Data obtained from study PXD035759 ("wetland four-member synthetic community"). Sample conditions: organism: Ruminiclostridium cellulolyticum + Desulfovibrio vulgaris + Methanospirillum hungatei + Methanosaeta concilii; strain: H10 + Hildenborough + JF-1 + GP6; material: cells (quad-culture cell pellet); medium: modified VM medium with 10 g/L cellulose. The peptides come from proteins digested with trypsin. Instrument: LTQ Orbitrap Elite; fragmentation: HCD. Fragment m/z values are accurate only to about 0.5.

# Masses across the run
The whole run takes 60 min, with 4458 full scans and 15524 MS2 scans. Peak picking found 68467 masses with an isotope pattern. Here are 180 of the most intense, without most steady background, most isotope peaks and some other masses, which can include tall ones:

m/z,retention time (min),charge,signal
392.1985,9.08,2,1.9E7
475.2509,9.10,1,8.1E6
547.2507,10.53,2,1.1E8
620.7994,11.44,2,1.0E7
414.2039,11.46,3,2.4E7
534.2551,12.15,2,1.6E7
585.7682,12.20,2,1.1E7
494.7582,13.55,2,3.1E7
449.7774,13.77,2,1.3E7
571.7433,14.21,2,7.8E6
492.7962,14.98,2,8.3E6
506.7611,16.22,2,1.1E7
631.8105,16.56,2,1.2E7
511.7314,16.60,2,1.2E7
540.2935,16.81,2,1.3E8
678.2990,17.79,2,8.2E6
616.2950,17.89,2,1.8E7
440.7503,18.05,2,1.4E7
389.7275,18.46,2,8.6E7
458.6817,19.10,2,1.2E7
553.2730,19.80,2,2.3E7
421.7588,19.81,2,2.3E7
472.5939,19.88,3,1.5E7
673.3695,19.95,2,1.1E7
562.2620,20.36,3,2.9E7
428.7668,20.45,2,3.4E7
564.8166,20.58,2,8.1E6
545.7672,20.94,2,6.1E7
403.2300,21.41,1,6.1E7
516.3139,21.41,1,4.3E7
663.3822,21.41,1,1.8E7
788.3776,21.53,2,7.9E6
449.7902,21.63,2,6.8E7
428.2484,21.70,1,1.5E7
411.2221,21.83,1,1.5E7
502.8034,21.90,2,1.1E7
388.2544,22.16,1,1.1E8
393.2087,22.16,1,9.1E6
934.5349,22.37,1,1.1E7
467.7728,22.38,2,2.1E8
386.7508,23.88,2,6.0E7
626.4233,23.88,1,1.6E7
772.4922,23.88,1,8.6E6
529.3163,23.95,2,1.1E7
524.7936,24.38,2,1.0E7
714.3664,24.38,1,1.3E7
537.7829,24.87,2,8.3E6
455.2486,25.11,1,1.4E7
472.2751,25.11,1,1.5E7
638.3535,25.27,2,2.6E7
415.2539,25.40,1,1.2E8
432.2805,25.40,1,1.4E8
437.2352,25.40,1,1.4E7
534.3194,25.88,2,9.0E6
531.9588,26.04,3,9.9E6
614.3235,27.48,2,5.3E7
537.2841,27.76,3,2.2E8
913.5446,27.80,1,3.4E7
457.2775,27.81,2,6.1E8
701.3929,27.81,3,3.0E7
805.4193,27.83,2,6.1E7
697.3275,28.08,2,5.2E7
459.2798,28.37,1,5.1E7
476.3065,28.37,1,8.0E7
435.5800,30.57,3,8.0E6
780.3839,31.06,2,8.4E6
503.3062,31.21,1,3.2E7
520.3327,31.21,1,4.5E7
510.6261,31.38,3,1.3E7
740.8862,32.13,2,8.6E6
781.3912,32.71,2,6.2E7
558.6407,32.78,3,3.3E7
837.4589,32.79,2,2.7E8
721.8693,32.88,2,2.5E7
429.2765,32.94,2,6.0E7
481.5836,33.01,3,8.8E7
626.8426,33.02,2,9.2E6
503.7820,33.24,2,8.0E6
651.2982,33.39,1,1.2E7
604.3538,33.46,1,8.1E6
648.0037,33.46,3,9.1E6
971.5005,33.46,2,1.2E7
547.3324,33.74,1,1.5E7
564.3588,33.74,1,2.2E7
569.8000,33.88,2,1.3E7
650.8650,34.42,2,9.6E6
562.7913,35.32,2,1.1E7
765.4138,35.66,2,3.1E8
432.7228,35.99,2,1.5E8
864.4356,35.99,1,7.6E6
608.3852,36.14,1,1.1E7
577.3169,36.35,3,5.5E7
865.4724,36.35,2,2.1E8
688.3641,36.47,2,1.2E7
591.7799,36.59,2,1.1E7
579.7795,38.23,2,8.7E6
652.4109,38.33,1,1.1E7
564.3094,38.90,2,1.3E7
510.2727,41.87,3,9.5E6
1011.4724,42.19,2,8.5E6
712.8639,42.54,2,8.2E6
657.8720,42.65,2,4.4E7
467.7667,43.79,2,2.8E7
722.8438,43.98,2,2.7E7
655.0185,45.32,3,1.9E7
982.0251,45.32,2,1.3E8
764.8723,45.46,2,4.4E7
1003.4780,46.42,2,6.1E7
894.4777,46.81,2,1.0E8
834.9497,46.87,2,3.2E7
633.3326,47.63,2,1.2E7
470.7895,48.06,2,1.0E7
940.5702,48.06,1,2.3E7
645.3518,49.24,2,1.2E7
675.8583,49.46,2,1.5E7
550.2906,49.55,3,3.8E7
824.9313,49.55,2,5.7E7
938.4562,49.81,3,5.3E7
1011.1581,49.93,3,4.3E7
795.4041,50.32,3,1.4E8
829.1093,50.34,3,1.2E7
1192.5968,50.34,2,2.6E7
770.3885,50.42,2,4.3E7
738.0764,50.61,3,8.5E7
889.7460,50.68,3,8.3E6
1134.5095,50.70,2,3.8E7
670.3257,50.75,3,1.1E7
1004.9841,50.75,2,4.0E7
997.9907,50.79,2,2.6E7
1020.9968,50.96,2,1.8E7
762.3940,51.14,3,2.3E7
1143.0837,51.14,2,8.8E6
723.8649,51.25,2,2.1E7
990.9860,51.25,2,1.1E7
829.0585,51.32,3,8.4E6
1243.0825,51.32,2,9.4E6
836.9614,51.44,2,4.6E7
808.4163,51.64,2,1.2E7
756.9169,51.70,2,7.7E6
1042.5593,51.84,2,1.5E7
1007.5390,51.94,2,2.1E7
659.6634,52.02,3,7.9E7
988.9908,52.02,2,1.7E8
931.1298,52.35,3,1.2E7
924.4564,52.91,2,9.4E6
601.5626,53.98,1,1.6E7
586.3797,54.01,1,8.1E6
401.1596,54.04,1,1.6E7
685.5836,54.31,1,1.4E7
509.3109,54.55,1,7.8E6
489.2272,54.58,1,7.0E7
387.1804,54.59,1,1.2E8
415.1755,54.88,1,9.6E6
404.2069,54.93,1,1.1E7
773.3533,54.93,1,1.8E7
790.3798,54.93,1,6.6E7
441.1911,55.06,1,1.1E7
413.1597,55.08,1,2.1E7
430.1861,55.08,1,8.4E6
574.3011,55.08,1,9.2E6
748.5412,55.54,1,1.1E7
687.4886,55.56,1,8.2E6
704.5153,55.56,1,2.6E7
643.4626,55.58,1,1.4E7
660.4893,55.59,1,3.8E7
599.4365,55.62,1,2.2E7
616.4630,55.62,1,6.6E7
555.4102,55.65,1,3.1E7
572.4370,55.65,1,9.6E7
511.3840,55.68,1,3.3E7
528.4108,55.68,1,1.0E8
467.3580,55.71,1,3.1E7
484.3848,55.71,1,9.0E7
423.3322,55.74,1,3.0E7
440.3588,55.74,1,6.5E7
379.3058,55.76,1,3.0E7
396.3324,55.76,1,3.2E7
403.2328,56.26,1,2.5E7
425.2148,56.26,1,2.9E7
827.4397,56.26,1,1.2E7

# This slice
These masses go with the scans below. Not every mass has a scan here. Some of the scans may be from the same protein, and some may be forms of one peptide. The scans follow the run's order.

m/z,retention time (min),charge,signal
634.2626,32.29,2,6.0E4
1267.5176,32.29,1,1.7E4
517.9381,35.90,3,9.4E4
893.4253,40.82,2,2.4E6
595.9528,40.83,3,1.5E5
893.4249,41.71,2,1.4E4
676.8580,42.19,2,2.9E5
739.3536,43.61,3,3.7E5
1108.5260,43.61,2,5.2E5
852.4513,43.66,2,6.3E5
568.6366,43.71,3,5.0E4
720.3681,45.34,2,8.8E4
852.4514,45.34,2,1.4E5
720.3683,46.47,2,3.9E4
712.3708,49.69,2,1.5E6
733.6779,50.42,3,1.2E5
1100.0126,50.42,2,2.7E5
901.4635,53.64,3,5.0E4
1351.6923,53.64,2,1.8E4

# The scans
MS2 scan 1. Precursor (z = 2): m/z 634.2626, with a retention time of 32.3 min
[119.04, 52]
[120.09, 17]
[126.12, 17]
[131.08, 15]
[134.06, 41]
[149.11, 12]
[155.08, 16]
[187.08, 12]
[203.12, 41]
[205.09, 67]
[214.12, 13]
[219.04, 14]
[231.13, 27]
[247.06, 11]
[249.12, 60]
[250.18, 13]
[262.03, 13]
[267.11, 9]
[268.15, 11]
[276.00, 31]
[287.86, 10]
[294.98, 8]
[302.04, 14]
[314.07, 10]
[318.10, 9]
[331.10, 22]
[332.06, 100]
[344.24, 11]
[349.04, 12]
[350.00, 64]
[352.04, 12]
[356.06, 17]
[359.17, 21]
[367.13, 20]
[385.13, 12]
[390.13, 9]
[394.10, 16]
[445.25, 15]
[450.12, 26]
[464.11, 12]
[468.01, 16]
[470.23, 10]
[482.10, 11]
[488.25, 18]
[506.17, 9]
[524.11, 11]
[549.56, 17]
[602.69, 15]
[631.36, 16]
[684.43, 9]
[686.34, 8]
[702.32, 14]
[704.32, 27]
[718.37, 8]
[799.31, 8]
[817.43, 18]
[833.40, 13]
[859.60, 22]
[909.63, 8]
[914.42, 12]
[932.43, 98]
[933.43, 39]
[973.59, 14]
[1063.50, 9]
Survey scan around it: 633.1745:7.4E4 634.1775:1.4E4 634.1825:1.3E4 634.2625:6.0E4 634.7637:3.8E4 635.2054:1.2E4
Leading candidate: VMAGETDIDMAD
How sure: very strong
Other contenders: none
Source protein: Extracellular solute-binding protein family 5 (Ccel_1768, B8I2X6)
Peak annotations:
[119.04, 52] = unknown
[120.09, 17] = unknown
[126.12, 17] = unknown
[131.08, 15] = unknown
[134.06, 41] = y1
[149.11, 12] = unknown
[155.08, 16] = unknown
[187.08, 12] = y2-H2O
[203.12, 41] = a2
[205.09, 67] = y2
[214.12, 13] = unknown
[219.04, 14] = unknown
[231.13, 27] = b2
[247.06, 11] = unknown
[249.12, 60] = unknown
[250.18, 13] = unknown
[262.03, 13] = unknown
[267.11, 9] = unknown
[268.15, 11] = unknown
[276.00, 31] = unknown
[287.86, 10] = unknown
[294.98, 8] = unknown
[302.04, 14] = b3
[314.07, 10] = unknown
[318.10, 9] = y3-H2O
[331.10, 22] = unknown
[332.06, 100] = unknown
[344.24, 11] = unknown
[349.04, 12] = unknown
[350.00, 64] = unknown
[352.04, 12] = unknown
[356.06, 17] = unknown
[359.17, 21] = b4
[367.13, 20] = unknown
[385.13, 12] = unknown
[390.13, 9] = unknown
[394.10, 16] = unknown
[445.25, 15] = unknown
[450.12, 26] = unknown
[464.11, 12] = unknown
[468.01, 16] = unknown
[470.23, 10] = b5-H2O
[482.10, 11] = unknown
[488.25, 18] = b5
[506.17, 9] = unknown
[524.11, 11] = unknown
[549.56, 17] = unknown
[602.69, 15] = unknown
[631.36, 16] = unknown
[684.43, 9] = unknown
[686.34, 8] = b7-H2O
[702.32, 14] = unknown
[704.32, 27] = b7
[718.37, 8] = unknown
[799.31, 8] = b8-H2O
[817.43, 18] = b8
[833.40, 13] = unknown
[859.60, 22] = unknown
[909.63, 8] = unknown
[914.42, 12] = b9-H2O
[932.43, 98] = b9
[933.43, 39] = b9 isotope
[973.59, 14] = unknown
[1063.50, 9] = b10

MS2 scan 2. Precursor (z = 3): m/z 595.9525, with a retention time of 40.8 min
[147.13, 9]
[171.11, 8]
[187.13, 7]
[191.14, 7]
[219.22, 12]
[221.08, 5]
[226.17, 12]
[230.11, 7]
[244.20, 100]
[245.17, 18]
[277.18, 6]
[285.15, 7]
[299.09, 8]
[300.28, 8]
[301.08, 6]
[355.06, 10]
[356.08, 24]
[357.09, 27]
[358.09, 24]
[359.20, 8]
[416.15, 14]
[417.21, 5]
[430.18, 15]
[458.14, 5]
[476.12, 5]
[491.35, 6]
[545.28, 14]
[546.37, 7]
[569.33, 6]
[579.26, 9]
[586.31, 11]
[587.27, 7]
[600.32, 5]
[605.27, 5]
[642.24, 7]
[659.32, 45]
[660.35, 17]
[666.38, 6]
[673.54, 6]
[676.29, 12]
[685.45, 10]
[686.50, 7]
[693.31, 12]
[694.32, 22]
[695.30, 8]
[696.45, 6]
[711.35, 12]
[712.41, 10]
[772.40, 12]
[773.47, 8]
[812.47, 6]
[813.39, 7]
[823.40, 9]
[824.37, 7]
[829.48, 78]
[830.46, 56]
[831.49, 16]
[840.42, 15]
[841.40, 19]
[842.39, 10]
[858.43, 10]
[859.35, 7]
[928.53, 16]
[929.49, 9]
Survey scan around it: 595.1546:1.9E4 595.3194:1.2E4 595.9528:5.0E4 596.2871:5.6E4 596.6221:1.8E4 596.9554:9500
Leading candidate: FATNGYGFVGLNDADPK
How sure: very strong
Other contenders: none
Source protein: Extracellular solute-binding protein family 5 (Ccel_1768, B8I2X6)
Peak annotations:
[147.13, 9] = y1
[171.11, 8] = unknown
[187.13, 7] = unknown
[191.14, 7] = a2
[219.22, 12] = b2
[221.08, 5] = unknown
[226.17, 12] = y2-H2O
[230.11, 7] = unknown
[244.20, 100] = y2
[245.17, 18] = unknown
[277.18, 6] = unknown
[285.15, 7] = unknown
[299.09, 8] = unknown
[300.28, 8] = unknown
[301.08, 6] = unknown
[355.06, 10] = unknown
[356.08, 24] = unknown
[357.09, 27] = unknown
[358.09, 24] = unknown
[359.20, 8] = unknown
[416.15, 14] = b4-H2O
[417.21, 5] = unknown
[430.18, 15] = y4 or b8²⁺
[458.14, 5] = unknown
[476.12, 5] = unknown
[491.35, 6] = b5
[545.28, 14] = y5
[546.37, 7] = y5 isotope
[569.33, 6] = unknown
[579.26, 9] = unknown
[586.31, 11] = unknown
[587.27, 7] = unknown
[600.32, 5] = unknown
[605.27, 5] = unknown
[642.24, 7] = unknown
[659.32, 45] = y6
[660.35, 17] = y6 isotope
[666.38, 6] = unknown
[673.54, 6] = unknown
[676.29, 12] = unknown
[685.45, 10] = unknown
[686.50, 7] = unknown
[693.31, 12] = b7-H2O
[694.32, 22] = b7-NH3
[695.30, 8] = b7-NH3 isotope
[696.45, 6] = unknown
[711.35, 12] = b7
[712.41, 10] = unknown
[772.40, 12] = y7
[773.47, 8] = y7 isotope
[812.47, 6] = unknown
[813.39, 7] = unknown
[823.40, 9] = unknown
[824.37, 7] = unknown
[829.48, 78] = y8
[830.46, 56] = unknown
[831.49, 16] = unknown
[840.42, 15] = b8-H2O
[841.40, 19] = b8-NH3
[842.39, 10] = b8-NH3 isotope
[858.43, 10] = b8
[859.35, 7] = unknown
[928.53, 16] = y9
[929.49, 9] = y9 isotope

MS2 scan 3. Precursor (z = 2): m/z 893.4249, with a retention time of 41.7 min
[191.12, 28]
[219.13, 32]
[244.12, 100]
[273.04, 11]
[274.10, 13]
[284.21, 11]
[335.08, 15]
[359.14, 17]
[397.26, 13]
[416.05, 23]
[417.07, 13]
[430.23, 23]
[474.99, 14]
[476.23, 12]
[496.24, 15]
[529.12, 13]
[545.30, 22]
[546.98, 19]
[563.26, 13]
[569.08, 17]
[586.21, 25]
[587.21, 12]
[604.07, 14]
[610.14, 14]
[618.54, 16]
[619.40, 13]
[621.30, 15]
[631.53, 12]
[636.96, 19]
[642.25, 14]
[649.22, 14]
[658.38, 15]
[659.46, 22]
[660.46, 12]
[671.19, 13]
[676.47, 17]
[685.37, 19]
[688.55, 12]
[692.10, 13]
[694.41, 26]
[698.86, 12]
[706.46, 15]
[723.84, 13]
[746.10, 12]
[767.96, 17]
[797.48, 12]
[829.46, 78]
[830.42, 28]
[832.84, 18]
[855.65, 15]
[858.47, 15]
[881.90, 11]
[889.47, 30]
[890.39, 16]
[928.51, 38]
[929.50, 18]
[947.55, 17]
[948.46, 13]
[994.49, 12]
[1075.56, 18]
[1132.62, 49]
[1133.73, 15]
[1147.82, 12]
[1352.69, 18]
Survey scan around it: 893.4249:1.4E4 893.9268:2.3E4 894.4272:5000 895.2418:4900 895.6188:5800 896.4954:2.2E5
The same neutral mass as scan 2, in a different charge state. Shared peaks include scan 2's b2, b8, y2, y5, y6, y8 and y9.
Leading candidate: FATNGYGFVGLNDADPK
How sure: very strong
Other contenders: none
Source protein: Extracellular solute-binding protein family 5 (Ccel_1768, B8I2X6)
Peak annotations:
[191.12, 28] = a2
[219.13, 32] = b2
[244.12, 100] = y2
[273.04, 11] = unknown
[274.10, 13] = unknown
[284.21, 11] = unknown
[335.08, 15] = unknown
[359.14, 17] = y3
[397.26, 13] = unknown
[416.05, 23] = unknown
[417.07, 13] = unknown
[430.23, 23] = y4
[474.99, 14] = unknown
[476.23, 12] = unknown
[496.24, 15] = unknown
[529.12, 13] = unknown
[545.30, 22] = y5
[546.98, 19] = unknown
[563.26, 13] = unknown
[569.08, 17] = unknown
[586.21, 25] = unknown
[587.21, 12] = unknown
[604.07, 14] = unknown
[610.14, 14] = unknown
[618.54, 16] = unknown
[619.40, 13] = unknown
[621.30, 15] = unknown
[631.53, 12] = unknown
[636.96, 19] = unknown
[642.25, 14] = unknown
[649.22, 14] = unknown
[658.38, 15] = unknown
[659.46, 22] = y6
[660.46, 12] = y6 isotope
[671.19, 13] = unknown
[676.47, 17] = unknown
[685.37, 19] = unknown
[688.55, 12] = unknown
[692.10, 13] = unknown
[694.41, 26] = b7-NH3
[698.86, 12] = unknown
[706.46, 15] = unknown
[723.84, 13] = unknown
[746.10, 12] = unknown
[767.96, 17] = unknown
[797.48, 12] = unknown
[829.46, 78] = y8
[830.42, 28] = y8 isotope
[832.84, 18] = unknown
[855.65, 15] = unknown
[858.47, 15] = b8
[881.90, 11] = unknown
[889.47, 30] = unknown
[890.39, 16] = unknown
[928.51, 38] = y9
[929.50, 18] = y9 isotope
[947.55, 17] = unknown
[948.46, 13] = unknown
[994.49, 12] = unknown
[1075.56, 18] = y10
[1132.62, 49] = y11
[1133.73, 15] = y11 isotope
[1147.82, 12] = unknown
[1352.69, 18] = y13

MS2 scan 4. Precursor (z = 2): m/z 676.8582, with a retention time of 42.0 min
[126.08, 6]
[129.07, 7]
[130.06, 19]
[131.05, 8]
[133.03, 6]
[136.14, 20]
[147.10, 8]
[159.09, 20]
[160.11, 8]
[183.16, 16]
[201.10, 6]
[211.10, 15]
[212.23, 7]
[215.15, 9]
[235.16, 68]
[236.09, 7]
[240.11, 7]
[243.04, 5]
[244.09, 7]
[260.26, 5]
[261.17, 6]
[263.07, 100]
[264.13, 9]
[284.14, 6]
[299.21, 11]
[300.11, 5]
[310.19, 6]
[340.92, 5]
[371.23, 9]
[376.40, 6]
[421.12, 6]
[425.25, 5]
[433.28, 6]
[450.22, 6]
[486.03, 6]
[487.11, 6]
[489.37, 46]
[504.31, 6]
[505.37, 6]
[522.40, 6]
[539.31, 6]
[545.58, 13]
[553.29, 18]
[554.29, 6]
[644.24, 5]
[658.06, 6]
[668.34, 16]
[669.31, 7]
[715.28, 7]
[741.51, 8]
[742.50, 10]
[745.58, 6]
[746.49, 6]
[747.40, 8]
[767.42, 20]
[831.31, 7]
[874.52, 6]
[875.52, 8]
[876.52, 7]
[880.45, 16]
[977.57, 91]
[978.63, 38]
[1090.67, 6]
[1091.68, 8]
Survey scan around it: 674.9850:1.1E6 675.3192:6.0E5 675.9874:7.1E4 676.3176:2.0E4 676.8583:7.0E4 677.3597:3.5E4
Leading candidate: VYIPLVDNYEK
How sure: very strong
Other contenders: none
Source protein: ATPase associated with various cellular activities AAA_3 (Ccel_1709, B8I2R7)
Peak annotations:
[126.08, 6] = unknown
[129.07, 7] = y1-H2O
[130.06, 19] = y1-NH3
[131.05, 8] = unknown
[133.03, 6] = unknown
[136.14, 20] = imm(Y)
[147.10, 8] = y1
[159.09, 20] = unknown
[160.11, 8] = unknown
[183.16, 16] = unknown
[201.10, 6] = unknown
[211.10, 15] = unknown
[212.23, 7] = unknown
[215.15, 9] = unknown
[235.16, 68] = a2
[236.09, 7] = unknown
[240.11, 7] = unknown
[243.04, 5] = unknown
[244.09, 7] = unknown
[260.26, 5] = unknown
[261.17, 6] = unknown
[263.07, 100] = b2
[264.13, 9] = unknown
[284.14, 6] = unknown
[299.21, 11] = unknown
[300.11, 5] = unknown
[310.19, 6] = unknown
[340.92, 5] = unknown
[371.23, 9] = unknown
[376.40, 6] = b3
[421.12, 6] = unknown
[425.25, 5] = unknown
[433.28, 6] = unknown
[450.22, 6] = unknown
[486.03, 6] = unknown
[487.11, 6] = unknown
[489.37, 46] = y8²⁺
[504.31, 6] = unknown
[505.37, 6] = unknown
[522.40, 6] = unknown
[539.31, 6] = unknown
[545.58, 13] = unknown
[553.29, 18] = y4
[554.29, 6] = y4 isotope
[644.24, 5] = unknown
[658.06, 6] = unknown
[668.34, 16] = y5
[669.31, 7] = y5 isotope
[715.28, 7] = unknown
[741.51, 8] = unknown
[742.50, 10] = unknown
[745.58, 6] = unknown
[746.49, 6] = unknown
[747.40, 8] = unknown
[767.42, 20] = y6
[831.31, 7] = unknown
[874.52, 6] = unknown
[875.52, 8] = unknown
[876.52, 7] = unknown
[880.45, 16] = y7
[977.57, 91] = y8
[978.63, 38] = y8 isotope
[1090.67, 6] = y9
[1091.68, 8] = unknown

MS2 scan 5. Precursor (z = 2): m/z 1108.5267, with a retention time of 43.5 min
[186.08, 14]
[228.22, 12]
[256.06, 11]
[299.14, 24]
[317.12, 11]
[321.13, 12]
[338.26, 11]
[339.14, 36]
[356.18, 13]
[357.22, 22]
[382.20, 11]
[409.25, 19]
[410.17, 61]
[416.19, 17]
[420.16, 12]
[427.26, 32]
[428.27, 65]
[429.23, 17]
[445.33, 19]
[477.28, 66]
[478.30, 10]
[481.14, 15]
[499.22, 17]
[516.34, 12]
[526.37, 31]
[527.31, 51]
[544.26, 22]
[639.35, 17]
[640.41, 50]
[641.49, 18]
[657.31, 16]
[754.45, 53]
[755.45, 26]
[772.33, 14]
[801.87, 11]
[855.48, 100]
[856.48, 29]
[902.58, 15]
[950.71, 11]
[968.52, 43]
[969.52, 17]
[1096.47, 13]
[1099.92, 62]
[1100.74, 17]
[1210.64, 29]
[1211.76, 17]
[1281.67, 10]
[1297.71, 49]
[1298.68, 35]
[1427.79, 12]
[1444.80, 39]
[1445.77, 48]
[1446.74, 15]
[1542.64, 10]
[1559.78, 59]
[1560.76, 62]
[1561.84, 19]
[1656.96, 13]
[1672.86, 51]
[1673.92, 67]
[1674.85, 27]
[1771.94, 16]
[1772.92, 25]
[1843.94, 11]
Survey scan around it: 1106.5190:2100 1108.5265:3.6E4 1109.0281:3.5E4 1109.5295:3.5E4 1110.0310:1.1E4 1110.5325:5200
Leading candidate: QGSTAVLDFSNQITNYGGSEK
How sure: very strong
Other contenders: none
Source protein: GerMN domain-containing protein (Ccel_1351, B8I1A7)
Peak annotations:
[186.08, 14] = b2
[228.22, 12] = unknown
[256.06, 11] = b3-NH3
[299.14, 24] = unknown
[317.12, 11] = unknown
[321.13, 12] = unknown
[338.26, 11] = unknown
[339.14, 36] = unknown
[356.18, 13] = b4-H2O
[357.22, 22] = b4-NH3
[382.20, 11] = unknown
[409.25, 19] = unknown
[410.17, 61] = unknown
[416.19, 17] = unknown
[420.16, 12] = y4
[427.26, 32] = b5-H2O
[428.27, 65] = b5-NH3
[429.23, 17] = b5-NH3 isotope
[445.33, 19] = b5
[477.28, 66] = y5
[478.30, 10] = y5 isotope
[481.14, 15] = unknown
[499.22, 17] = unknown
[516.34, 12] = a6
[526.37, 31] = b6-H2O
[527.31, 51] = b6-NH3
[544.26, 22] = b6
[639.35, 17] = b7-H2O
[640.41, 50] = y6
[641.49, 18] = y6 isotope
[657.31, 16] = b7
[754.45, 53] = y7
[755.45, 26] = unknown
[772.33, 14] = b8
[801.87, 11] = unknown
[855.48, 100] = y8
[856.48, 29] = y8 isotope
[902.58, 15] = b9-NH3
[950.71, 11] = unknown
[968.52, 43] = y9
[969.52, 17] = y9 isotope
[1096.47, 13] = y10
[1099.92, 62] = prec-H2O²⁺
[1100.74, 17] = unknown
[1210.64, 29] = y11
[1211.76, 17] = y11 isotope
[1281.67, 10] = unknown
[1297.71, 49] = y12
[1298.68, 35] = y12 isotope
[1427.79, 12] = y13-NH3
[1444.80, 39] = y13
[1445.77, 48] = b14-NH3
[1446.74, 15] = b14-NH3 isotope
[1542.64, 10] = unknown
[1559.78, 59] = y14
[1560.76, 62] = y14 isotope
[1561.84, 19] = unknown
[1656.96, 13] = unknown
[1672.86, 51] = y15
[1673.92, 67] = unknown
[1674.85, 27] = unknown
[1771.94, 16] = y16
[1772.92, 25] = unknown
[1843.94, 11] = unknown

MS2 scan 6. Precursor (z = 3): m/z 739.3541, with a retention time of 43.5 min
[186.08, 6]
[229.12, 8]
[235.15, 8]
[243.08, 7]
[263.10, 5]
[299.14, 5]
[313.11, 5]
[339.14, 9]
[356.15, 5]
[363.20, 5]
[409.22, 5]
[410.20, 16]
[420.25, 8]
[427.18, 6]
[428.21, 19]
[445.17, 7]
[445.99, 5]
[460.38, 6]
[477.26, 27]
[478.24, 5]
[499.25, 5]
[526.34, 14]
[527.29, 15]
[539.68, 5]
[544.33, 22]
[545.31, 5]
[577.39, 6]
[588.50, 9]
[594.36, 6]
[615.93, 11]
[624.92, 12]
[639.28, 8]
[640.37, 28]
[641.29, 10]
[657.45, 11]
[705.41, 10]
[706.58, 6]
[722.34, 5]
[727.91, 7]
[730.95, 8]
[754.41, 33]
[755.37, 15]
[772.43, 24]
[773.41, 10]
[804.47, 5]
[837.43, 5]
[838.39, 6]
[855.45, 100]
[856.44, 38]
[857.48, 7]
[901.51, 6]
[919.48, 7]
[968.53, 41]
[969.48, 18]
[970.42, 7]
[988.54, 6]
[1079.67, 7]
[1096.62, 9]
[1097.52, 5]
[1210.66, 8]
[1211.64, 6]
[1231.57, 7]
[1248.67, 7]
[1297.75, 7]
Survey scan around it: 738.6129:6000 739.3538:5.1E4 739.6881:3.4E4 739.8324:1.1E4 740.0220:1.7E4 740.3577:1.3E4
Same neutral mass as scan 5, in a different charge state and at about the same time. The peaks in common include scan 5's y5, y6, y7, y8, y9, y10, y11 and y12.
Leading candidate: QGSTAVLDFSNQITNYGGSEK
How sure: very strong
Other contenders: none
Source protein: GerMN domain-containing protein (Ccel_1351, B8I1A7)
Peak annotations:
[186.08, 6] = b2
[229.12, 8] = unknown
[235.15, 8] = unknown
[243.08, 7] = unknown
[263.10, 5] = unknown
[299.14, 5] = unknown
[313.11, 5] = unknown
[339.14, 9] = unknown
[356.15, 5] = b4-H2O
[363.20, 5] = y3
[409.22, 5] = unknown
[410.20, 16] = unknown
[420.25, 8] = y4
[427.18, 6] = b5-H2O
[428.21, 19] = b5-NH3 or y8²⁺
[445.17, 7] = b5
[445.99, 5] = unknown
[460.38, 6] = unknown
[477.26, 27] = y5
[478.24, 5] = y5 isotope
[499.25, 5] = unknown
[526.34, 14] = b6-H2O
[527.29, 15] = b6-NH3
[539.68, 5] = unknown
[544.33, 22] = b6
[545.31, 5] = b6 isotope
[577.39, 6] = unknown
[588.50, 9] = unknown
[594.36, 6] = unknown
[615.93, 11] = b12-H2O²⁺
[624.92, 12] = b12²⁺
[639.28, 8] = unknown
[640.37, 28] = y6
[641.29, 10] = y6 isotope
[657.45, 11] = b7
[705.41, 10] = unknown
[706.58, 6] = unknown
[722.34, 5] = unknown
[727.91, 7] = unknown
[730.95, 8] = unknown
[754.41, 33] = y7
[755.37, 15] = y7 isotope
[772.43, 24] = b8
[773.41, 10] = b8 isotope
[804.47, 5] = unknown
[837.43, 5] = unknown
[838.39, 6] = y8-NH3
[855.45, 100] = y8
[856.44, 38] = y8 isotope
[857.48, 7] = unknown
[901.51, 6] = b9-H2O
[919.48, 7] = b9
[968.53, 41] = y9
[969.48, 18] = y9 isotope
[970.42, 7] = unknown
[988.54, 6] = b10-H2O
[1079.67, 7] = unknown
[1096.62, 9] = y10
[1097.52, 5] = y10 isotope
[1210.66, 8] = y11
[1211.64, 6] = y11 isotope
[1231.57, 7] = unknown
[1248.67, 7] = b12
[1297.75, 7] = y12

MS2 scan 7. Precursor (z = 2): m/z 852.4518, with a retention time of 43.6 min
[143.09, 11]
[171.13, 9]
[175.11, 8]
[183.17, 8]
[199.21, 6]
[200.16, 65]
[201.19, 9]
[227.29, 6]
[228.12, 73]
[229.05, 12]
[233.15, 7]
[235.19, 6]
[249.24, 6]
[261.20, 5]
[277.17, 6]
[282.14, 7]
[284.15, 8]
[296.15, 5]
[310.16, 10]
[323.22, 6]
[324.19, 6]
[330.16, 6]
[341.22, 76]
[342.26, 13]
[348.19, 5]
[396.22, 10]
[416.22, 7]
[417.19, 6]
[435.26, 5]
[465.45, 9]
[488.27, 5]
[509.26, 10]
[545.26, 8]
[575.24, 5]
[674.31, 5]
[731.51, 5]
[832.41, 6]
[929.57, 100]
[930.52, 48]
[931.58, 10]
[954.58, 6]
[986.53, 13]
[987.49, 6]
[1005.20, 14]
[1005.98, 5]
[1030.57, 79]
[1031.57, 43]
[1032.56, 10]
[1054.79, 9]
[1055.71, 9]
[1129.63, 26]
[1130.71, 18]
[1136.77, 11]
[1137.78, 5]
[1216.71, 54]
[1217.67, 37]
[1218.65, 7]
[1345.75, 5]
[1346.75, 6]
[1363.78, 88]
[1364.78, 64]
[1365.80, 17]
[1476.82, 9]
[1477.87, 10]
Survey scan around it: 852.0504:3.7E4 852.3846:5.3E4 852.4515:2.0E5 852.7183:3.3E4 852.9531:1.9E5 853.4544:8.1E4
Leading candidate: NLIFSVTPTGQ[Deamidated]ELQR
How sure: moderate
Other contenders: NLIFSVTPTGQELQ[Deamidated]R - very weak
Source protein: Extracellular solute-binding protein family 5 (Ccel_1768, B8I2X6)
Peak annotations (first sequence):
[143.09, 11] = unknown
[171.13, 9] = unknown
[175.11, 8] = y1
[183.17, 8] = unknown
[199.21, 6] = unknown
[200.16, 65] = a2
[201.19, 9] = unknown
[227.29, 6] = unknown
[228.12, 73] = b2
[229.05, 12] = unknown
[233.15, 7] = unknown
[235.19, 6] = unknown
[249.24, 6] = unknown
[261.20, 5] = unknown
[277.17, 6] = unknown
[282.14, 7] = unknown
[284.15, 8] = unknown
[296.15, 5] = unknown
[310.16, 10] = unknown
[323.22, 6] = b3-H2O
[324.19, 6] = unknown
[330.16, 6] = unknown
[341.22, 76] = b3
[342.26, 13] = unknown
[348.19, 5] = unknown
[396.22, 10] = unknown
[416.22, 7] = y3
[417.19, 6] = unknown
[435.26, 5] = unknown
[465.45, 9] = y8²⁺
[488.27, 5] = b4
[509.26, 10] = unknown
[545.26, 8] = y4
[575.24, 5] = b5
[674.31, 5] = unknown
[731.51, 5] = y6
[832.41, 6] = y7
[929.57, 100] = y8
[930.52, 48] = y8 isotope
[931.58, 10] = unknown
[954.58, 6] = unknown
[986.53, 13] = unknown
[987.49, 6] = unknown
[1005.20, 14] = unknown
[1005.98, 5] = unknown
[1030.57, 79] = y9
[1031.57, 43] = y9 isotope
[1032.56, 10] = unknown
[1054.79, 9] = unknown
[1055.71, 9] = unknown
[1129.63, 26] = y10
[1130.71, 18] = y10 isotope
[1136.77, 11] = unknown
[1137.78, 5] = unknown
[1216.71, 54] = y11
[1217.67, 37] = y11 isotope
[1218.65, 7] = unknown
[1345.75, 5] = y12-H2O
[1346.75, 6] = y12-NH3
[1363.78, 88] = y12
[1364.78, 64] = y12 isotope
[1365.80, 17] = unknown
[1476.82, 9] = y13
[1477.87, 10] = y13 isotope

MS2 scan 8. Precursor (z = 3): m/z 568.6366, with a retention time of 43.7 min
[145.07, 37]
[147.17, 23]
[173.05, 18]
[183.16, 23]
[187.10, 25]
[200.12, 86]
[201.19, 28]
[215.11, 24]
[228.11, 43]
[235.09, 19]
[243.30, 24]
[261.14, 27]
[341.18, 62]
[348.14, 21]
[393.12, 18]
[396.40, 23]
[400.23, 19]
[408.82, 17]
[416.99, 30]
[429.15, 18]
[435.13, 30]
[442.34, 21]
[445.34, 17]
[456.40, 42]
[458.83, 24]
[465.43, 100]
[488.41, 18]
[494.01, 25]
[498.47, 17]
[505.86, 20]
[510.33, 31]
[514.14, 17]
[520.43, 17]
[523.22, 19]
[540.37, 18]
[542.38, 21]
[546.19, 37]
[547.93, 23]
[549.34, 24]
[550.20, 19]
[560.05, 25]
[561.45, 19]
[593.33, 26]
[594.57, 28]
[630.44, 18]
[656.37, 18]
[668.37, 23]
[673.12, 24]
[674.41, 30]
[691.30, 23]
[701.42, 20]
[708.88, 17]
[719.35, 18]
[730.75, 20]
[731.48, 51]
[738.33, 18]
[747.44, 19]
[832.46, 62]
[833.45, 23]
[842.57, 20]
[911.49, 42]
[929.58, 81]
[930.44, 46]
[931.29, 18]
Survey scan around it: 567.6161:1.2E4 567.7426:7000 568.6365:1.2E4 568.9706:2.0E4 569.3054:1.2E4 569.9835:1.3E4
Leading candidate: NLIFSVTPTGQELQ[Deamidated]R
How sure: strong
Other contenders: none
Source protein: Extracellular solute-binding protein family 5 (Ccel_1768, B8I2X6)
Peak annotations:
[145.07, 37] = unknown
[147.17, 23] = unknown
[173.05, 18] = unknown
[183.16, 23] = unknown
[187.10, 25] = unknown
[200.12, 86] = a2
[201.19, 28] = unknown
[215.11, 24] = unknown
[228.11, 43] = b2
[235.09, 19] = unknown
[243.30, 24] = unknown
[261.14, 27] = unknown
[341.18, 62] = b3
[348.14, 21] = unknown
[393.12, 18] = unknown
[396.40, 23] = unknown
[400.23, 19] = y3-NH3
[408.82, 17] = unknown
[416.99, 30] = y7²⁺
[429.15, 18] = unknown
[435.13, 30] = unknown
[442.34, 21] = unknown
[445.34, 17] = unknown
[456.40, 42] = unknown
[458.83, 24] = unknown
[465.43, 100] = y8²⁺
[488.41, 18] = b4
[494.01, 25] = unknown
[498.47, 17] = unknown
[505.86, 20] = unknown
[510.33, 31] = unknown
[514.14, 17] = unknown
[520.43, 17] = unknown
[523.22, 19] = unknown
[540.37, 18] = unknown
[542.38, 21] = unknown
[546.19, 37] = y4
[547.93, 23] = unknown
[549.34, 24] = unknown
[550.20, 19] = unknown
[560.05, 25] = unknown
[561.45, 19] = unknown
[593.33, 26] = unknown
[594.57, 28] = unknown
[630.44, 18] = unknown
[656.37, 18] = b6-H2O or y5-H2O
[668.37, 23] = unknown
[673.12, 24] = unknown
[674.41, 30] = y5 or b6
[691.30, 23] = unknown
[701.42, 20] = unknown
[708.88, 17] = unknown
[719.35, 18] = unknown
[730.75, 20] = unknown
[731.48, 51] = y6
[738.33, 18] = unknown
[747.44, 19] = unknown
[832.46, 62] = y7
[833.45, 23] = y7 isotope
[842.57, 20] = unknown
[911.49, 42] = unknown
[929.58, 81] = y8
[930.44, 46] = y8 isotope
[931.29, 18] = unknown

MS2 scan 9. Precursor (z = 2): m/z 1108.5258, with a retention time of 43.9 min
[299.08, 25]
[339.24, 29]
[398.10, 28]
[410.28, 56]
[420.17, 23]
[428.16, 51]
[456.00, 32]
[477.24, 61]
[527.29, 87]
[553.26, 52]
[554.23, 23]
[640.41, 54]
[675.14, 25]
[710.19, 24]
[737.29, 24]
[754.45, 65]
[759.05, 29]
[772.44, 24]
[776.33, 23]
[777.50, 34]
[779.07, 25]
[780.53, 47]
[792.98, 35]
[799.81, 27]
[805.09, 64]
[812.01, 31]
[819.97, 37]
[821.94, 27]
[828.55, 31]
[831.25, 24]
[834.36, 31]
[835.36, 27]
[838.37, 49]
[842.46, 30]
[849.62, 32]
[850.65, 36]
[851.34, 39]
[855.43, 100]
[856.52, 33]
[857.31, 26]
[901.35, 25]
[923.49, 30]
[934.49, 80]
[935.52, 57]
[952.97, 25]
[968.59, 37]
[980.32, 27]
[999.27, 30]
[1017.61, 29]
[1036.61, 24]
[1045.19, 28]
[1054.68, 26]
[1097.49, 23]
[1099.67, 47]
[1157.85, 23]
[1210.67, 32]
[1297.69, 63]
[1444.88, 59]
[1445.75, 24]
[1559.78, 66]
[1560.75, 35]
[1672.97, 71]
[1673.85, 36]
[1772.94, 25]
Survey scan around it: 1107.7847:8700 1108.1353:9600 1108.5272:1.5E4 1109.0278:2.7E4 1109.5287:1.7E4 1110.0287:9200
The same precursor as scan 5 and at about the same time. Shared peaks include that scan's y7, y8, y9, y11, y12, y13, y14 and y15.
Leading candidate: QGSTAVLDFSNQITNYGGSEK
How sure: very strong
Other contenders: none
Source protein: GerMN domain-containing protein (Ccel_1351, B8I1A7)
Peak annotations:
[299.08, 25] = unknown
[339.24, 29] = unknown
[398.10, 28] = unknown
[410.28, 56] = unknown
[420.17, 23] = y4
[428.16, 51] = unknown
[456.00, 32] = unknown
[477.24, 61] = y5
[527.29, 87] = b6-NH3
[553.26, 52] = unknown
[554.23, 23] = unknown
[640.41, 54] = y6
[675.14, 25] = unknown
[710.19, 24] = unknown
[737.29, 24] = unknown
[754.45, 65] = y7
[759.05, 29] = unknown
[772.44, 24] = b8
[776.33, 23] = unknown
[777.50, 34] = unknown
[779.07, 25] = unknown
[780.53, 47] = y14²⁺
[792.98, 35] = unknown
[799.81, 27] = unknown
[805.09, 64] = unknown
[812.01, 31] = unknown
[819.97, 37] = unknown
[821.94, 27] = unknown
[828.55, 31] = unknown
[831.25, 24] = unknown
[834.36, 31] = unknown
[835.36, 27] = unknown
[838.37, 49] = unknown
[842.46, 30] = unknown
[849.62, 32] = unknown
[850.65, 36] = unknown
[851.34, 39] = unknown
[855.43, 100] = y8
[856.52, 33] = y8 isotope
[857.31, 26] = unknown
[901.35, 25] = unknown
[923.49, 30] = unknown
[934.49, 80] = unknown
[935.52, 57] = unknown
[952.97, 25] = unknown
[968.59, 37] = y9
[980.32, 27] = unknown
[999.27, 30] = unknown
[1017.61, 29] = unknown
[1036.61, 24] = unknown
[1045.19, 28] = unknown
[1054.68, 26] = unknown
[1097.49, 23] = unknown
[1099.67, 47] = prec-H2O²⁺
[1157.85, 23] = unknown
[1210.67, 32] = y11
[1297.69, 63] = y12
[1444.88, 59] = y13
[1445.75, 24] = unknown
[1559.78, 66] = y14
[1560.75, 35] = y14 isotope
[1672.97, 71] = y15
[1673.85, 36] = y15 isotope
[1772.94, 25] = unknown

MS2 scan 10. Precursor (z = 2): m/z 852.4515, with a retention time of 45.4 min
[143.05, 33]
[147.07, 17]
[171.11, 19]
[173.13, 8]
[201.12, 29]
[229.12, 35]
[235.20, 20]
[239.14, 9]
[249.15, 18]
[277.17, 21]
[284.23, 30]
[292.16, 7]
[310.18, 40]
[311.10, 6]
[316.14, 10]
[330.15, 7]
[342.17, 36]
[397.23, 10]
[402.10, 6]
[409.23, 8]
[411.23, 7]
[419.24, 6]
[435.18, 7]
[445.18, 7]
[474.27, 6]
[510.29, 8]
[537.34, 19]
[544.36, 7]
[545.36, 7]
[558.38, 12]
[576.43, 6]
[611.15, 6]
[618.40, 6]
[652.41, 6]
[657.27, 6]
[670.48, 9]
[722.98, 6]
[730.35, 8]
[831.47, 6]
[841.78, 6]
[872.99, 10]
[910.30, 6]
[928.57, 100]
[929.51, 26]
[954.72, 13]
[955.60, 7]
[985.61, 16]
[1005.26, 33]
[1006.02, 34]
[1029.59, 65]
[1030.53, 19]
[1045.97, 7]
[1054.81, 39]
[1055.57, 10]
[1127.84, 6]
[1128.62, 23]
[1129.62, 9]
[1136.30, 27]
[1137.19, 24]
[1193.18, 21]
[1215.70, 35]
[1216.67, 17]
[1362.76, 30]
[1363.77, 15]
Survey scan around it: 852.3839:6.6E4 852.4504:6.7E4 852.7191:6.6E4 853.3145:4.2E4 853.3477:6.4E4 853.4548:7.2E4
Leading candidate: N[Deamidated]LIFSVTPTGQELQR
How sure: very strong
Other contenders: none
Source protein: Extracellular solute-binding protein family 5 (Ccel_1768, B8I2X6)
Peak annotations:
[143.05, 33] = unknown
[147.07, 17] = unknown
[171.11, 19] = unknown
[173.13, 8] = unknown
[201.12, 29] = a2
[229.12, 35] = b2
[235.20, 20] = unknown
[239.14, 9] = unknown
[249.15, 18] = unknown
[277.17, 21] = unknown
[284.23, 30] = unknown
[292.16, 7] = unknown
[310.18, 40] = unknown
[311.10, 6] = unknown
[316.14, 10] = unknown
[330.15, 7] = unknown
[342.17, 36] = b3
[397.23, 10] = unknown
[402.10, 6] = unknown
[409.23, 8] = unknown
[411.23, 7] = unknown
[419.24, 6] = unknown
[435.18, 7] = unknown
[445.18, 7] = unknown
[474.27, 6] = unknown
[510.29, 8] = unknown
[537.34, 19] = unknown
[544.36, 7] = unknown
[545.36, 7] = y4
[558.38, 12] = b5-H2O
[576.43, 6] = b5
[611.15, 6] = unknown
[618.40, 6] = unknown
[652.41, 6] = unknown
[657.27, 6] = b6-H2O
[670.48, 9] = unknown
[722.98, 6] = unknown
[730.35, 8] = y6
[831.47, 6] = y7
[841.78, 6] = unknown
[872.99, 10] = unknown
[910.30, 6] = unknown
[928.57, 100] = y8
[929.51, 26] = y8 isotope
[954.72, 13] = unknown
[955.60, 7] = unknown
[985.61, 16] = unknown
[1005.26, 33] = unknown
[1006.02, 34] = unknown
[1029.59, 65] = y9
[1030.53, 19] = y9 isotope
[1045.97, 7] = unknown
[1054.81, 39] = unknown
[1055.57, 10] = unknown
[1127.84, 6] = unknown
[1128.62, 23] = y10
[1129.62, 9] = y10 isotope
[1136.30, 27] = unknown
[1137.19, 24] = unknown
[1193.18, 21] = unknown
[1215.70, 35] = y11
[1216.67, 17] = y11 isotope
[1362.76, 30] = y12
[1363.77, 15] = y12 isotope

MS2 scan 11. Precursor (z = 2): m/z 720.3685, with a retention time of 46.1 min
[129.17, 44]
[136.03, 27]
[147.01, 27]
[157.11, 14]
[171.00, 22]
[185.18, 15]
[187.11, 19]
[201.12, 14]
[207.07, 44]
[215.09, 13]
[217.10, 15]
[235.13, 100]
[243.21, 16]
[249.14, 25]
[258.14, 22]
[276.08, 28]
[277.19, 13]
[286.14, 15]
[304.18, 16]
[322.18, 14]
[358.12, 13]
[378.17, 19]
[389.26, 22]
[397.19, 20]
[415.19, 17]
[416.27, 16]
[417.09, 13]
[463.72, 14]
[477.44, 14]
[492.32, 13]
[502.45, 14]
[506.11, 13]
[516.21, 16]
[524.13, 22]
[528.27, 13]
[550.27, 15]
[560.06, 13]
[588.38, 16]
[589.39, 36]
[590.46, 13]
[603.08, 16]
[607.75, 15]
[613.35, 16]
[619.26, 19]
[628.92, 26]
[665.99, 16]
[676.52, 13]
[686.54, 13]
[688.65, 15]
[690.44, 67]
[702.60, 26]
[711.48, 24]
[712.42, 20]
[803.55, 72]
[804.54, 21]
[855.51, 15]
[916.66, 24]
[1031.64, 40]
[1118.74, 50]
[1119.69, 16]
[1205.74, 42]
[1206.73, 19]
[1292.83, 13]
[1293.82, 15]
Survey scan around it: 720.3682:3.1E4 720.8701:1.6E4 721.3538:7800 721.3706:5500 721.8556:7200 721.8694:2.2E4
Leading candidate: M[Oxidation]SSSDILTSIIEK
How sure: very strong
Other contenders: none
Source protein: ATPase associated with various cellular activities AAA_3 (Ccel_1709, B8I2R7)
Peak annotations:
[129.17, 44] = y1-H2O
[136.03, 27] = unknown
[147.01, 27] = y1
[157.11, 14] = unknown
[171.00, 22] = unknown
[185.18, 15] = unknown
[187.11, 19] = unknown
[201.12, 14] = unknown
[207.07, 44] = a2
[215.09, 13] = unknown
[217.10, 15] = b2-H2O
[235.13, 100] = b2
[243.21, 16] = unknown
[249.14, 25] = unknown
[258.14, 22] = y2-H2O
[276.08, 28] = y2
[277.19, 13] = unknown
[286.14, 15] = unknown
[304.18, 16] = b3-H2O
[322.18, 14] = b3
[358.12, 13] = unknown
[378.17, 19] = unknown
[389.26, 22] = y3
[397.19, 20] = unknown
[415.19, 17] = unknown
[416.27, 16] = unknown
[417.09, 13] = unknown
[463.72, 14] = unknown
[477.44, 14] = unknown
[492.32, 13] = unknown
[502.45, 14] = y4
[506.11, 13] = b5-H2O
[516.21, 16] = unknown
[524.13, 22] = b5
[528.27, 13] = unknown
[550.27, 15] = unknown
[560.06, 13] = y10²⁺
[588.38, 16] = unknown
[589.39, 36] = y5
[590.46, 13] = y5 isotope
[603.08, 16] = unknown
[607.75, 15] = unknown
[613.35, 16] = unknown
[619.26, 19] = b6-H2O
[628.92, 26] = unknown
[665.99, 16] = unknown
[676.52, 13] = unknown
[686.54, 13] = unknown
[688.65, 15] = unknown
[690.44, 67] = y6
[702.60, 26] = unknown
[711.48, 24] = prec-H2O²⁺
[712.42, 20] = unknown
[803.55, 72] = y7
[804.54, 21] = y7 isotope
[855.51, 15] = unknown
[916.66, 24] = y8
[1031.64, 40] = y9
[1118.74, 50] = y10
[1119.69, 16] = y10 isotope
[1205.74, 42] = y11
[1206.73, 19] = y11 isotope
[1292.83, 13] = y12
[1293.82, 15] = unknown

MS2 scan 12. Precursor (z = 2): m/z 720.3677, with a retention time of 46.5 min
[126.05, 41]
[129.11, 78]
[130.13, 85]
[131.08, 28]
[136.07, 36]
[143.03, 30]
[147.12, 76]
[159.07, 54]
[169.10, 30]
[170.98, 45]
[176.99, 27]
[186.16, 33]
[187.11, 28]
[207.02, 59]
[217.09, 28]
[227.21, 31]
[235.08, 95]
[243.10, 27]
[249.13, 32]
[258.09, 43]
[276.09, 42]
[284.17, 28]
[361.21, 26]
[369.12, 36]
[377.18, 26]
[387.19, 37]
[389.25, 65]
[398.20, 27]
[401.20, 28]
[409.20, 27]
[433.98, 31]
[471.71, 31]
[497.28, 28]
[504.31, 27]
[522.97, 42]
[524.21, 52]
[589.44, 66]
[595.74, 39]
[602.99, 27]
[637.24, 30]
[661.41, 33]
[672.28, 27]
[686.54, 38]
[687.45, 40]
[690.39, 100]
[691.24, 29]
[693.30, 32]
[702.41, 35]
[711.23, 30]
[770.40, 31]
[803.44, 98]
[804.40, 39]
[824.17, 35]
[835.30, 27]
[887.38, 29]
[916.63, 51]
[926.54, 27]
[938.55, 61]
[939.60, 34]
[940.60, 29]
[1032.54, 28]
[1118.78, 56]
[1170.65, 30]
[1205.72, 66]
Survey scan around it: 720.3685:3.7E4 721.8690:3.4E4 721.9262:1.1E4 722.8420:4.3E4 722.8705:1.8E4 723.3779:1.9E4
The same precursor as scan 11 and at about the same time. The peaks in common include scan 11's y2, y3, y5, y6, y7, y8, y10 and y11.
Leading candidate: M[Oxidation]SSSDILTSIIEK
How sure: very strong
Other contenders: none
Source protein: ATPase associated with various cellular activities AAA_3 (Ccel_1709, B8I2R7)
Peak annotations:
[126.05, 41] = unknown
[129.11, 78] = y1-H2O
[130.13, 85] = unknown
[131.08, 28] = unknown
[136.07, 36] = unknown
[143.03, 30] = unknown
[147.12, 76] = y1
[159.07, 54] = unknown
[169.10, 30] = unknown
[170.98, 45] = unknown
[176.99, 27] = unknown
[186.16, 33] = unknown
[187.11, 28] = unknown
[207.02, 59] = a2
[217.09, 28] = b2-H2O
[227.21, 31] = unknown
[235.08, 95] = b2
[243.10, 27] = unknown
[249.13, 32] = unknown
[258.09, 43] = unknown
[276.09, 42] = y2
[284.17, 28] = unknown
[361.21, 26] = unknown
[369.12, 36] = unknown
[377.18, 26] = unknown
[387.19, 37] = unknown
[389.25, 65] = y3
[398.20, 27] = unknown
[401.20, 28] = unknown
[409.20, 27] = b4
[433.98, 31] = unknown
[471.71, 31] = unknown
[497.28, 28] = unknown
[504.31, 27] = unknown
[522.97, 42] = unknown
[524.21, 52] = b5
[589.44, 66] = y5
[595.74, 39] = unknown
[602.99, 27] = unknown
[637.24, 30] = b6
[661.41, 33] = unknown
[672.28, 27] = unknown
[686.54, 38] = unknown
[687.45, 40] = unknown
[690.39, 100] = y6
[691.24, 29] = y6 isotope
[693.30, 32] = unknown
[702.41, 35] = unknown
[711.23, 30] = prec-H2O²⁺
[770.40, 31] = unknown
[803.44, 98] = y7
[804.40, 39] = y7 isotope
[824.17, 35] = unknown
[835.30, 27] = unknown
[887.38, 29] = unknown
[916.63, 51] = y8
[926.54, 27] = unknown
[938.55, 61] = b9
[939.60, 34] = b9 isotope
[940.60, 29] = unknown
[1032.54, 28] = unknown
[1118.78, 56] = y10
[1170.65, 30] = unknown
[1205.72, 66] = y11

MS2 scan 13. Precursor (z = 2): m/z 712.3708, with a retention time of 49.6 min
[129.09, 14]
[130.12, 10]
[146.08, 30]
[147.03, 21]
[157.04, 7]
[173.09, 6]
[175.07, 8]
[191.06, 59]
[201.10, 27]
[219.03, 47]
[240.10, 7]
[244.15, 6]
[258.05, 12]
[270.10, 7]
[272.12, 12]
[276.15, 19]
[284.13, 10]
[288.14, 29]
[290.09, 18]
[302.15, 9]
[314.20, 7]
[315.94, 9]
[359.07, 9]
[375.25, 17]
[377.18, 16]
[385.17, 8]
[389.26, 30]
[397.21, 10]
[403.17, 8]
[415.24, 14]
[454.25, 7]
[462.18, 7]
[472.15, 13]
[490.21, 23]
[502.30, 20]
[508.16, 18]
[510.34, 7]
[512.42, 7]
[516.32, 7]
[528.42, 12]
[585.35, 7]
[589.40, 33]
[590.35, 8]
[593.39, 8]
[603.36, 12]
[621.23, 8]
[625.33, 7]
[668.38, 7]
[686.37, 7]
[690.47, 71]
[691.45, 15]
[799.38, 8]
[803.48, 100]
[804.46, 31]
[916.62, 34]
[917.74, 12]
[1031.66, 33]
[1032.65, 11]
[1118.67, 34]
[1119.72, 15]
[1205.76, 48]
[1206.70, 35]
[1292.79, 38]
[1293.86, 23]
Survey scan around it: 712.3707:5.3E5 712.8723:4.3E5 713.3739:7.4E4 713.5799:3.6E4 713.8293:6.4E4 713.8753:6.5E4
Against scan 12, this peptide measures about 15.99 Da lighter. Shared peaks include that scan's y2, y3, y5, y6, y7, y8, y10 and y11. Shifted by that mass: that scan's b2 to 219.03, b5 to 508.16, b6 to 621.23.
Leading candidate: MSSSDILTSIIEK
How sure: very strong
Other contenders: none
Source protein: ATPase associated with various cellular activities AAA_3 (Ccel_1709, B8I2R7)
Peak annotations:
[129.09, 14] = y1-H2O
[130.12, 10] = unknown
[146.08, 30] = unknown
[147.03, 21] = unknown
[157.04, 7] = unknown
[173.09, 6] = unknown
[175.07, 8] = unknown
[191.06, 59] = a2
[201.10, 27] = b2-H2O
[219.03, 47] = b2
[240.10, 7] = unknown
[244.15, 6] = unknown
[258.05, 12] = unknown
[270.10, 7] = unknown
[272.12, 12] = unknown
[276.15, 19] = y2
[284.13, 10] = unknown
[288.14, 29] = b3-H2O
[290.09, 18] = unknown
[302.15, 9] = unknown
[314.20, 7] = unknown
[315.94, 9] = unknown
[359.07, 9] = unknown
[375.25, 17] = b4-H2O
[377.18, 16] = unknown
[385.17, 8] = unknown
[389.26, 30] = y3
[397.21, 10] = unknown
[403.17, 8] = unknown
[415.24, 14] = unknown
[454.25, 7] = unknown
[462.18, 7] = unknown
[472.15, 13] = unknown
[490.21, 23] = b5-H2O
[502.30, 20] = y4
[508.16, 18] = b5
[510.34, 7] = unknown
[512.42, 7] = unknown
[516.32, 7] = y9²⁺
[528.42, 12] = unknown
[585.35, 7] = unknown
[589.40, 33] = y5
[590.35, 8] = y5 isotope
[593.39, 8] = unknown
[603.36, 12] = y11²⁺ or b6-H2O
[621.23, 8] = b6
[625.33, 7] = unknown
[668.38, 7] = unknown
[686.37, 7] = unknown
[690.47, 71] = y6
[691.45, 15] = y6 isotope
[799.38, 8] = unknown
[803.48, 100] = y7
[804.46, 31] = y7 isotope
[916.62, 34] = y8
[917.74, 12] = y8 isotope
[1031.66, 33] = y9
[1032.65, 11] = y9 isotope
[1118.67, 34] = y10
[1119.72, 15] = y10 isotope
[1205.76, 48] = y11
[1206.70, 35] = y11 isotope
[1292.79, 38] = y12
[1293.86, 23] = y12 isotope

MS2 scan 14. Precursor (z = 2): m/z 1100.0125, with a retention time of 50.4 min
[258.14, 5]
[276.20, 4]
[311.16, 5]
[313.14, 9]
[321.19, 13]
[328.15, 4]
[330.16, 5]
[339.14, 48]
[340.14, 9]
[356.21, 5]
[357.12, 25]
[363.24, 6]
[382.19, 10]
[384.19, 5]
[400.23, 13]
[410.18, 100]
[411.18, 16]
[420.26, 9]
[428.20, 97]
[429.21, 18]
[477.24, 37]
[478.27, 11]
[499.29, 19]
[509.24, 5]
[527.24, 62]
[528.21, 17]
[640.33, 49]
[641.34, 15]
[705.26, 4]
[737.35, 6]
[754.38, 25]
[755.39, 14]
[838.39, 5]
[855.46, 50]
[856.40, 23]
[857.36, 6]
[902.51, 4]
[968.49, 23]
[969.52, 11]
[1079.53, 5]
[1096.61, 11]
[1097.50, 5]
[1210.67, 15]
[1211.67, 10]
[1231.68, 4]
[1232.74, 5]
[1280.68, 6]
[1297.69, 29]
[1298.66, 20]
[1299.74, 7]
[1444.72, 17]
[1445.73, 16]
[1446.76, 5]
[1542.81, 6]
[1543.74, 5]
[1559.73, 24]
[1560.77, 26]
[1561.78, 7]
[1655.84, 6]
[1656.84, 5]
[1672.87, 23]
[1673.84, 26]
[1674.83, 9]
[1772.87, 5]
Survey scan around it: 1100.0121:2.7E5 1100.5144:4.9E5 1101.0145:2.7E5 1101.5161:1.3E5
Relative to scan 9, the neutral mass is about 17.03 Da lighter. Shared peaks include that scan's y5, y7, y8, y9, y11, y12, y13 and y15. Shifted by that mass: scan 9's b8 to 755.39.
Leading candidate: [Gln->pyro-Glu]-QGSTAVLDFSNQITNYGGSEK
How sure: very strong
Other contenders: none
Source protein: GerMN domain-containing protein (Ccel_1351, B8I1A7)
Peak annotations:
[258.14, 5] = y2-H2O
[276.20, 4] = y2
[311.16, 5] = unknown
[313.14, 9] = unknown
[321.19, 13] = unknown
[328.15, 4] = unknown
[330.16, 5] = unknown
[339.14, 48] = b4-H2O
[340.14, 9] = unknown
[356.21, 5] = unknown
[357.12, 25] = b4
[363.24, 6] = y3
[382.19, 10] = unknown
[384.19, 5] = unknown
[400.23, 13] = a5
[410.18, 100] = b5-H2O
[411.18, 16] = unknown
[420.26, 9] = y4
[428.20, 97] = b5
[429.21, 18] = b5 isotope
[477.24, 37] = y5
[478.27, 11] = y5 isotope
[499.29, 19] = a6
[509.24, 5] = b6-H2O
[527.24, 62] = b6
[528.21, 17] = b6 isotope
[640.33, 49] = y6 or b7
[641.34, 15] = unknown
[705.26, 4] = unknown
[737.35, 6] = unknown
[754.38, 25] = y7
[755.39, 14] = b8
[838.39, 5] = y8-NH3
[855.46, 50] = y8
[856.40, 23] = y8 isotope
[857.36, 6] = unknown
[902.51, 4] = b9
[968.49, 23] = y9
[969.52, 11] = y9 isotope
[1079.53, 5] = y10-NH3
[1096.61, 11] = y10
[1097.50, 5] = y10 isotope
[1210.67, 15] = y11
[1211.67, 10] = y11 isotope
[1231.68, 4] = b12
[1232.74, 5] = unknown
[1280.68, 6] = y12-NH3
[1297.69, 29] = y12
[1298.66, 20] = y12 isotope
[1299.74, 7] = unknown
[1444.72, 17] = y13
[1445.73, 16] = b14
[1446.76, 5] = b14 isotope
[1542.81, 6] = unknown
[1543.74, 5] = unknown
[1559.73, 24] = y14 or b15
[1560.77, 26] = unknown
[1561.78, 7] = unknown
[1655.84, 6] = y15-NH3
[1656.84, 5] = y15-NH3 isotope
[1672.87, 23] = y15
[1673.84, 26] = y15 isotope
[1674.83, 9] = unknown
[1772.87, 5] = unknown

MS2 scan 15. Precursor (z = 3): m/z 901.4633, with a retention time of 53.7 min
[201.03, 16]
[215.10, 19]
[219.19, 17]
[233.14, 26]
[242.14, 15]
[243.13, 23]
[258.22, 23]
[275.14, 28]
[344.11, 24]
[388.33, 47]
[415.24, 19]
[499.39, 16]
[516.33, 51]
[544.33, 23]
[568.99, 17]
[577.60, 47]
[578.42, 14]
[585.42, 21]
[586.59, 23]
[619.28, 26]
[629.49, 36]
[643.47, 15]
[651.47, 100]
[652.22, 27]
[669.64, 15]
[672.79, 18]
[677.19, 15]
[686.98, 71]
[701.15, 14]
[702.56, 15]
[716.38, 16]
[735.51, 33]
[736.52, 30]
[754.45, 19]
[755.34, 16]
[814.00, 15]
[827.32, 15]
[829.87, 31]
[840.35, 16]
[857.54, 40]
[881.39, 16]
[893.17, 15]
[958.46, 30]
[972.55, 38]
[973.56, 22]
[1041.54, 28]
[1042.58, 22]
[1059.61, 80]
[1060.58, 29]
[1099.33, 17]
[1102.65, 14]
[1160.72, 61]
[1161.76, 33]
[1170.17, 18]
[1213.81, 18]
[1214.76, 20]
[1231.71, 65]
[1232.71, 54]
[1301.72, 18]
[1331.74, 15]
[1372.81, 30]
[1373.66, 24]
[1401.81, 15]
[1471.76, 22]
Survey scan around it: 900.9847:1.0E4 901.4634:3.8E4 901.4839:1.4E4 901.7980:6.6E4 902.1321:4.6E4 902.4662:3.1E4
Leading candidate: FLEDNPLETLEAVATSDDILQIQK
How sure: very strong
Other contenders: none
Source protein: ATPase associated with various cellular activities AAA_3 (Ccel_1709, B8I2R7)
Peak annotations:
[201.03, 16] = unknown
[215.10, 19] = unknown
[219.19, 17] = unknown
[233.14, 26] = a2
[242.14, 15] = unknown
[243.13, 23] = b2-H2O
[258.22, 23] = y2-NH3
[275.14, 28] = y2
[344.11, 24] = unknown
[388.33, 47] = y3
[415.24, 19] = b7²⁺
[499.39, 16] = y4-NH3
[516.33, 51] = y4
[544.33, 23] = unknown
[568.99, 17] = unknown
[577.60, 47] = unknown
[578.42, 14] = unknown
[585.42, 21] = unknown
[586.59, 23] = unknown
[619.28, 26] = b5
[629.49, 36] = y5
[643.47, 15] = unknown
[651.47, 100] = b11²⁺
[652.22, 27] = unknown
[669.64, 15] = unknown
[672.79, 18] = unknown
[677.19, 15] = unknown
[686.98, 71] = b12²⁺
[701.15, 14] = unknown
[702.56, 15] = unknown
[716.38, 16] = b6
[735.51, 33] = unknown
[736.52, 30] = unknown
[754.45, 19] = unknown
[755.34, 16] = unknown
[814.00, 15] = unknown
[827.32, 15] = unknown
[829.87, 31] = unknown
[840.35, 16] = unknown
[857.54, 40] = y7
[881.39, 16] = unknown
[893.17, 15] = unknown
[958.46, 30] = b8
[972.55, 38] = y8
[973.56, 22] = y8 isotope
[1041.54, 28] = b9-H2O or y9-H2O
[1042.58, 22] = unknown
[1059.61, 80] = y9
[1060.58, 29] = y9 isotope
[1099.33, 17] = unknown
[1102.65, 14] = unknown
[1160.72, 61] = y10
[1161.76, 33] = y10 isotope
[1170.17, 18] = unknown
[1213.81, 18] = unknown
[1214.76, 20] = b22²⁺ or y11-NH3
[1231.71, 65] = y11
[1232.71, 54] = y11 isotope
[1301.72, 18] = b11
[1331.74, 15] = unknown
[1372.81, 30] = b12
[1373.66, 24] = b12 isotope
[1401.81, 15] = y13
[1471.76, 22] = b13

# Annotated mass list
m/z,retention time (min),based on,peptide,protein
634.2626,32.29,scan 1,VMAGETDIDMAD,Extracellular solute-binding protein family 5 (B8I2X6)
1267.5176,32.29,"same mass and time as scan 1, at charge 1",VMAGETDIDMAD,Extracellular solute-binding protein family 5 (B8I2X6)
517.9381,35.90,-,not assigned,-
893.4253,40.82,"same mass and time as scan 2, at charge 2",FATNGYGFVGLNDADPK,Extracellular solute-binding protein family 5 (B8I2X6)
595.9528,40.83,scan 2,FATNGYGFVGLNDADPK,Extracellular solute-binding protein family 5 (B8I2X6)
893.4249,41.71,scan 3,FATNGYGFVGLNDADPK,Extracellular solute-binding protein family 5 (B8I2X6)
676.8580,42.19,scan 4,VYIPLVDNYEK,ATPase associated with various cellular activities AAA_3 (B8I2R7)
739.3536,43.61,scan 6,QGSTAVLDFSNQITNYGGSEK,GerMN domain-containing protein (B8I1A7)
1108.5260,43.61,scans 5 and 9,QGSTAVLDFSNQITNYGGSEK,GerMN domain-containing protein (B8I1A7)
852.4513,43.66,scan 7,NLIFSVTPTGQ[Deamidated]ELQR (site uncertain),Extracellular solute-binding protein family 5 (B8I2X6)
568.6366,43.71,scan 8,NLIFSVTPTGQELQ[Deamidated]R,Extracellular solute-binding protein family 5 (B8I2X6)
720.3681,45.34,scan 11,M[Oxidation]SSSDILTSIIEK,ATPase associated with various cellular activities AAA_3 (B8I2R7)
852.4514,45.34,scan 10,N[Deamidated]LIFSVTPTGQELQR,Extracellular solute-binding protein family 5 (B8I2X6)
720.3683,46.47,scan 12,M[Oxidation]SSSDILTSIIEK,ATPase associated with various cellular activities AAA_3 (B8I2R7)
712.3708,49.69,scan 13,MSSSDILTSIIEK,ATPase associated with various cellular activities AAA_3 (B8I2R7)
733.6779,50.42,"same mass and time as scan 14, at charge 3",[Gln->pyro-Glu]-QGSTAVLDFSNQITNYGGSEK,GerMN domain-containing protein (B8I1A7)
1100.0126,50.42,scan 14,[Gln->pyro-Glu]-QGSTAVLDFSNQITNYGGSEK,GerMN domain-containing protein (B8I1A7)
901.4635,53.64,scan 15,FLEDNPLETLEAVATSDDILQIQK,ATPase associated with various cellular activities AAA_3 (B8I2R7)
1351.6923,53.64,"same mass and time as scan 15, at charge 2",FLEDNPLETLEAVATSDDILQIQK,ATPase associated with various cellular activities AAA_3 (B8I2R7)

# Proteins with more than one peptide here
- Scans 1, 2, 3, 7, 8 and 10: 3 peptides of Extracellular solute-binding protein family 5 (Ccel_1768, B8I2X6). These scans cover residues 278-304 and 324-340 of its 579 residues.
- Scans 4, 11, 12, 13 and 15: 3 peptides of ATPase associated with various cellular activities AAA_3 (Ccel_1709, B8I2R7). These scans cover residues 190-213 and 297-320 of its 321 residues.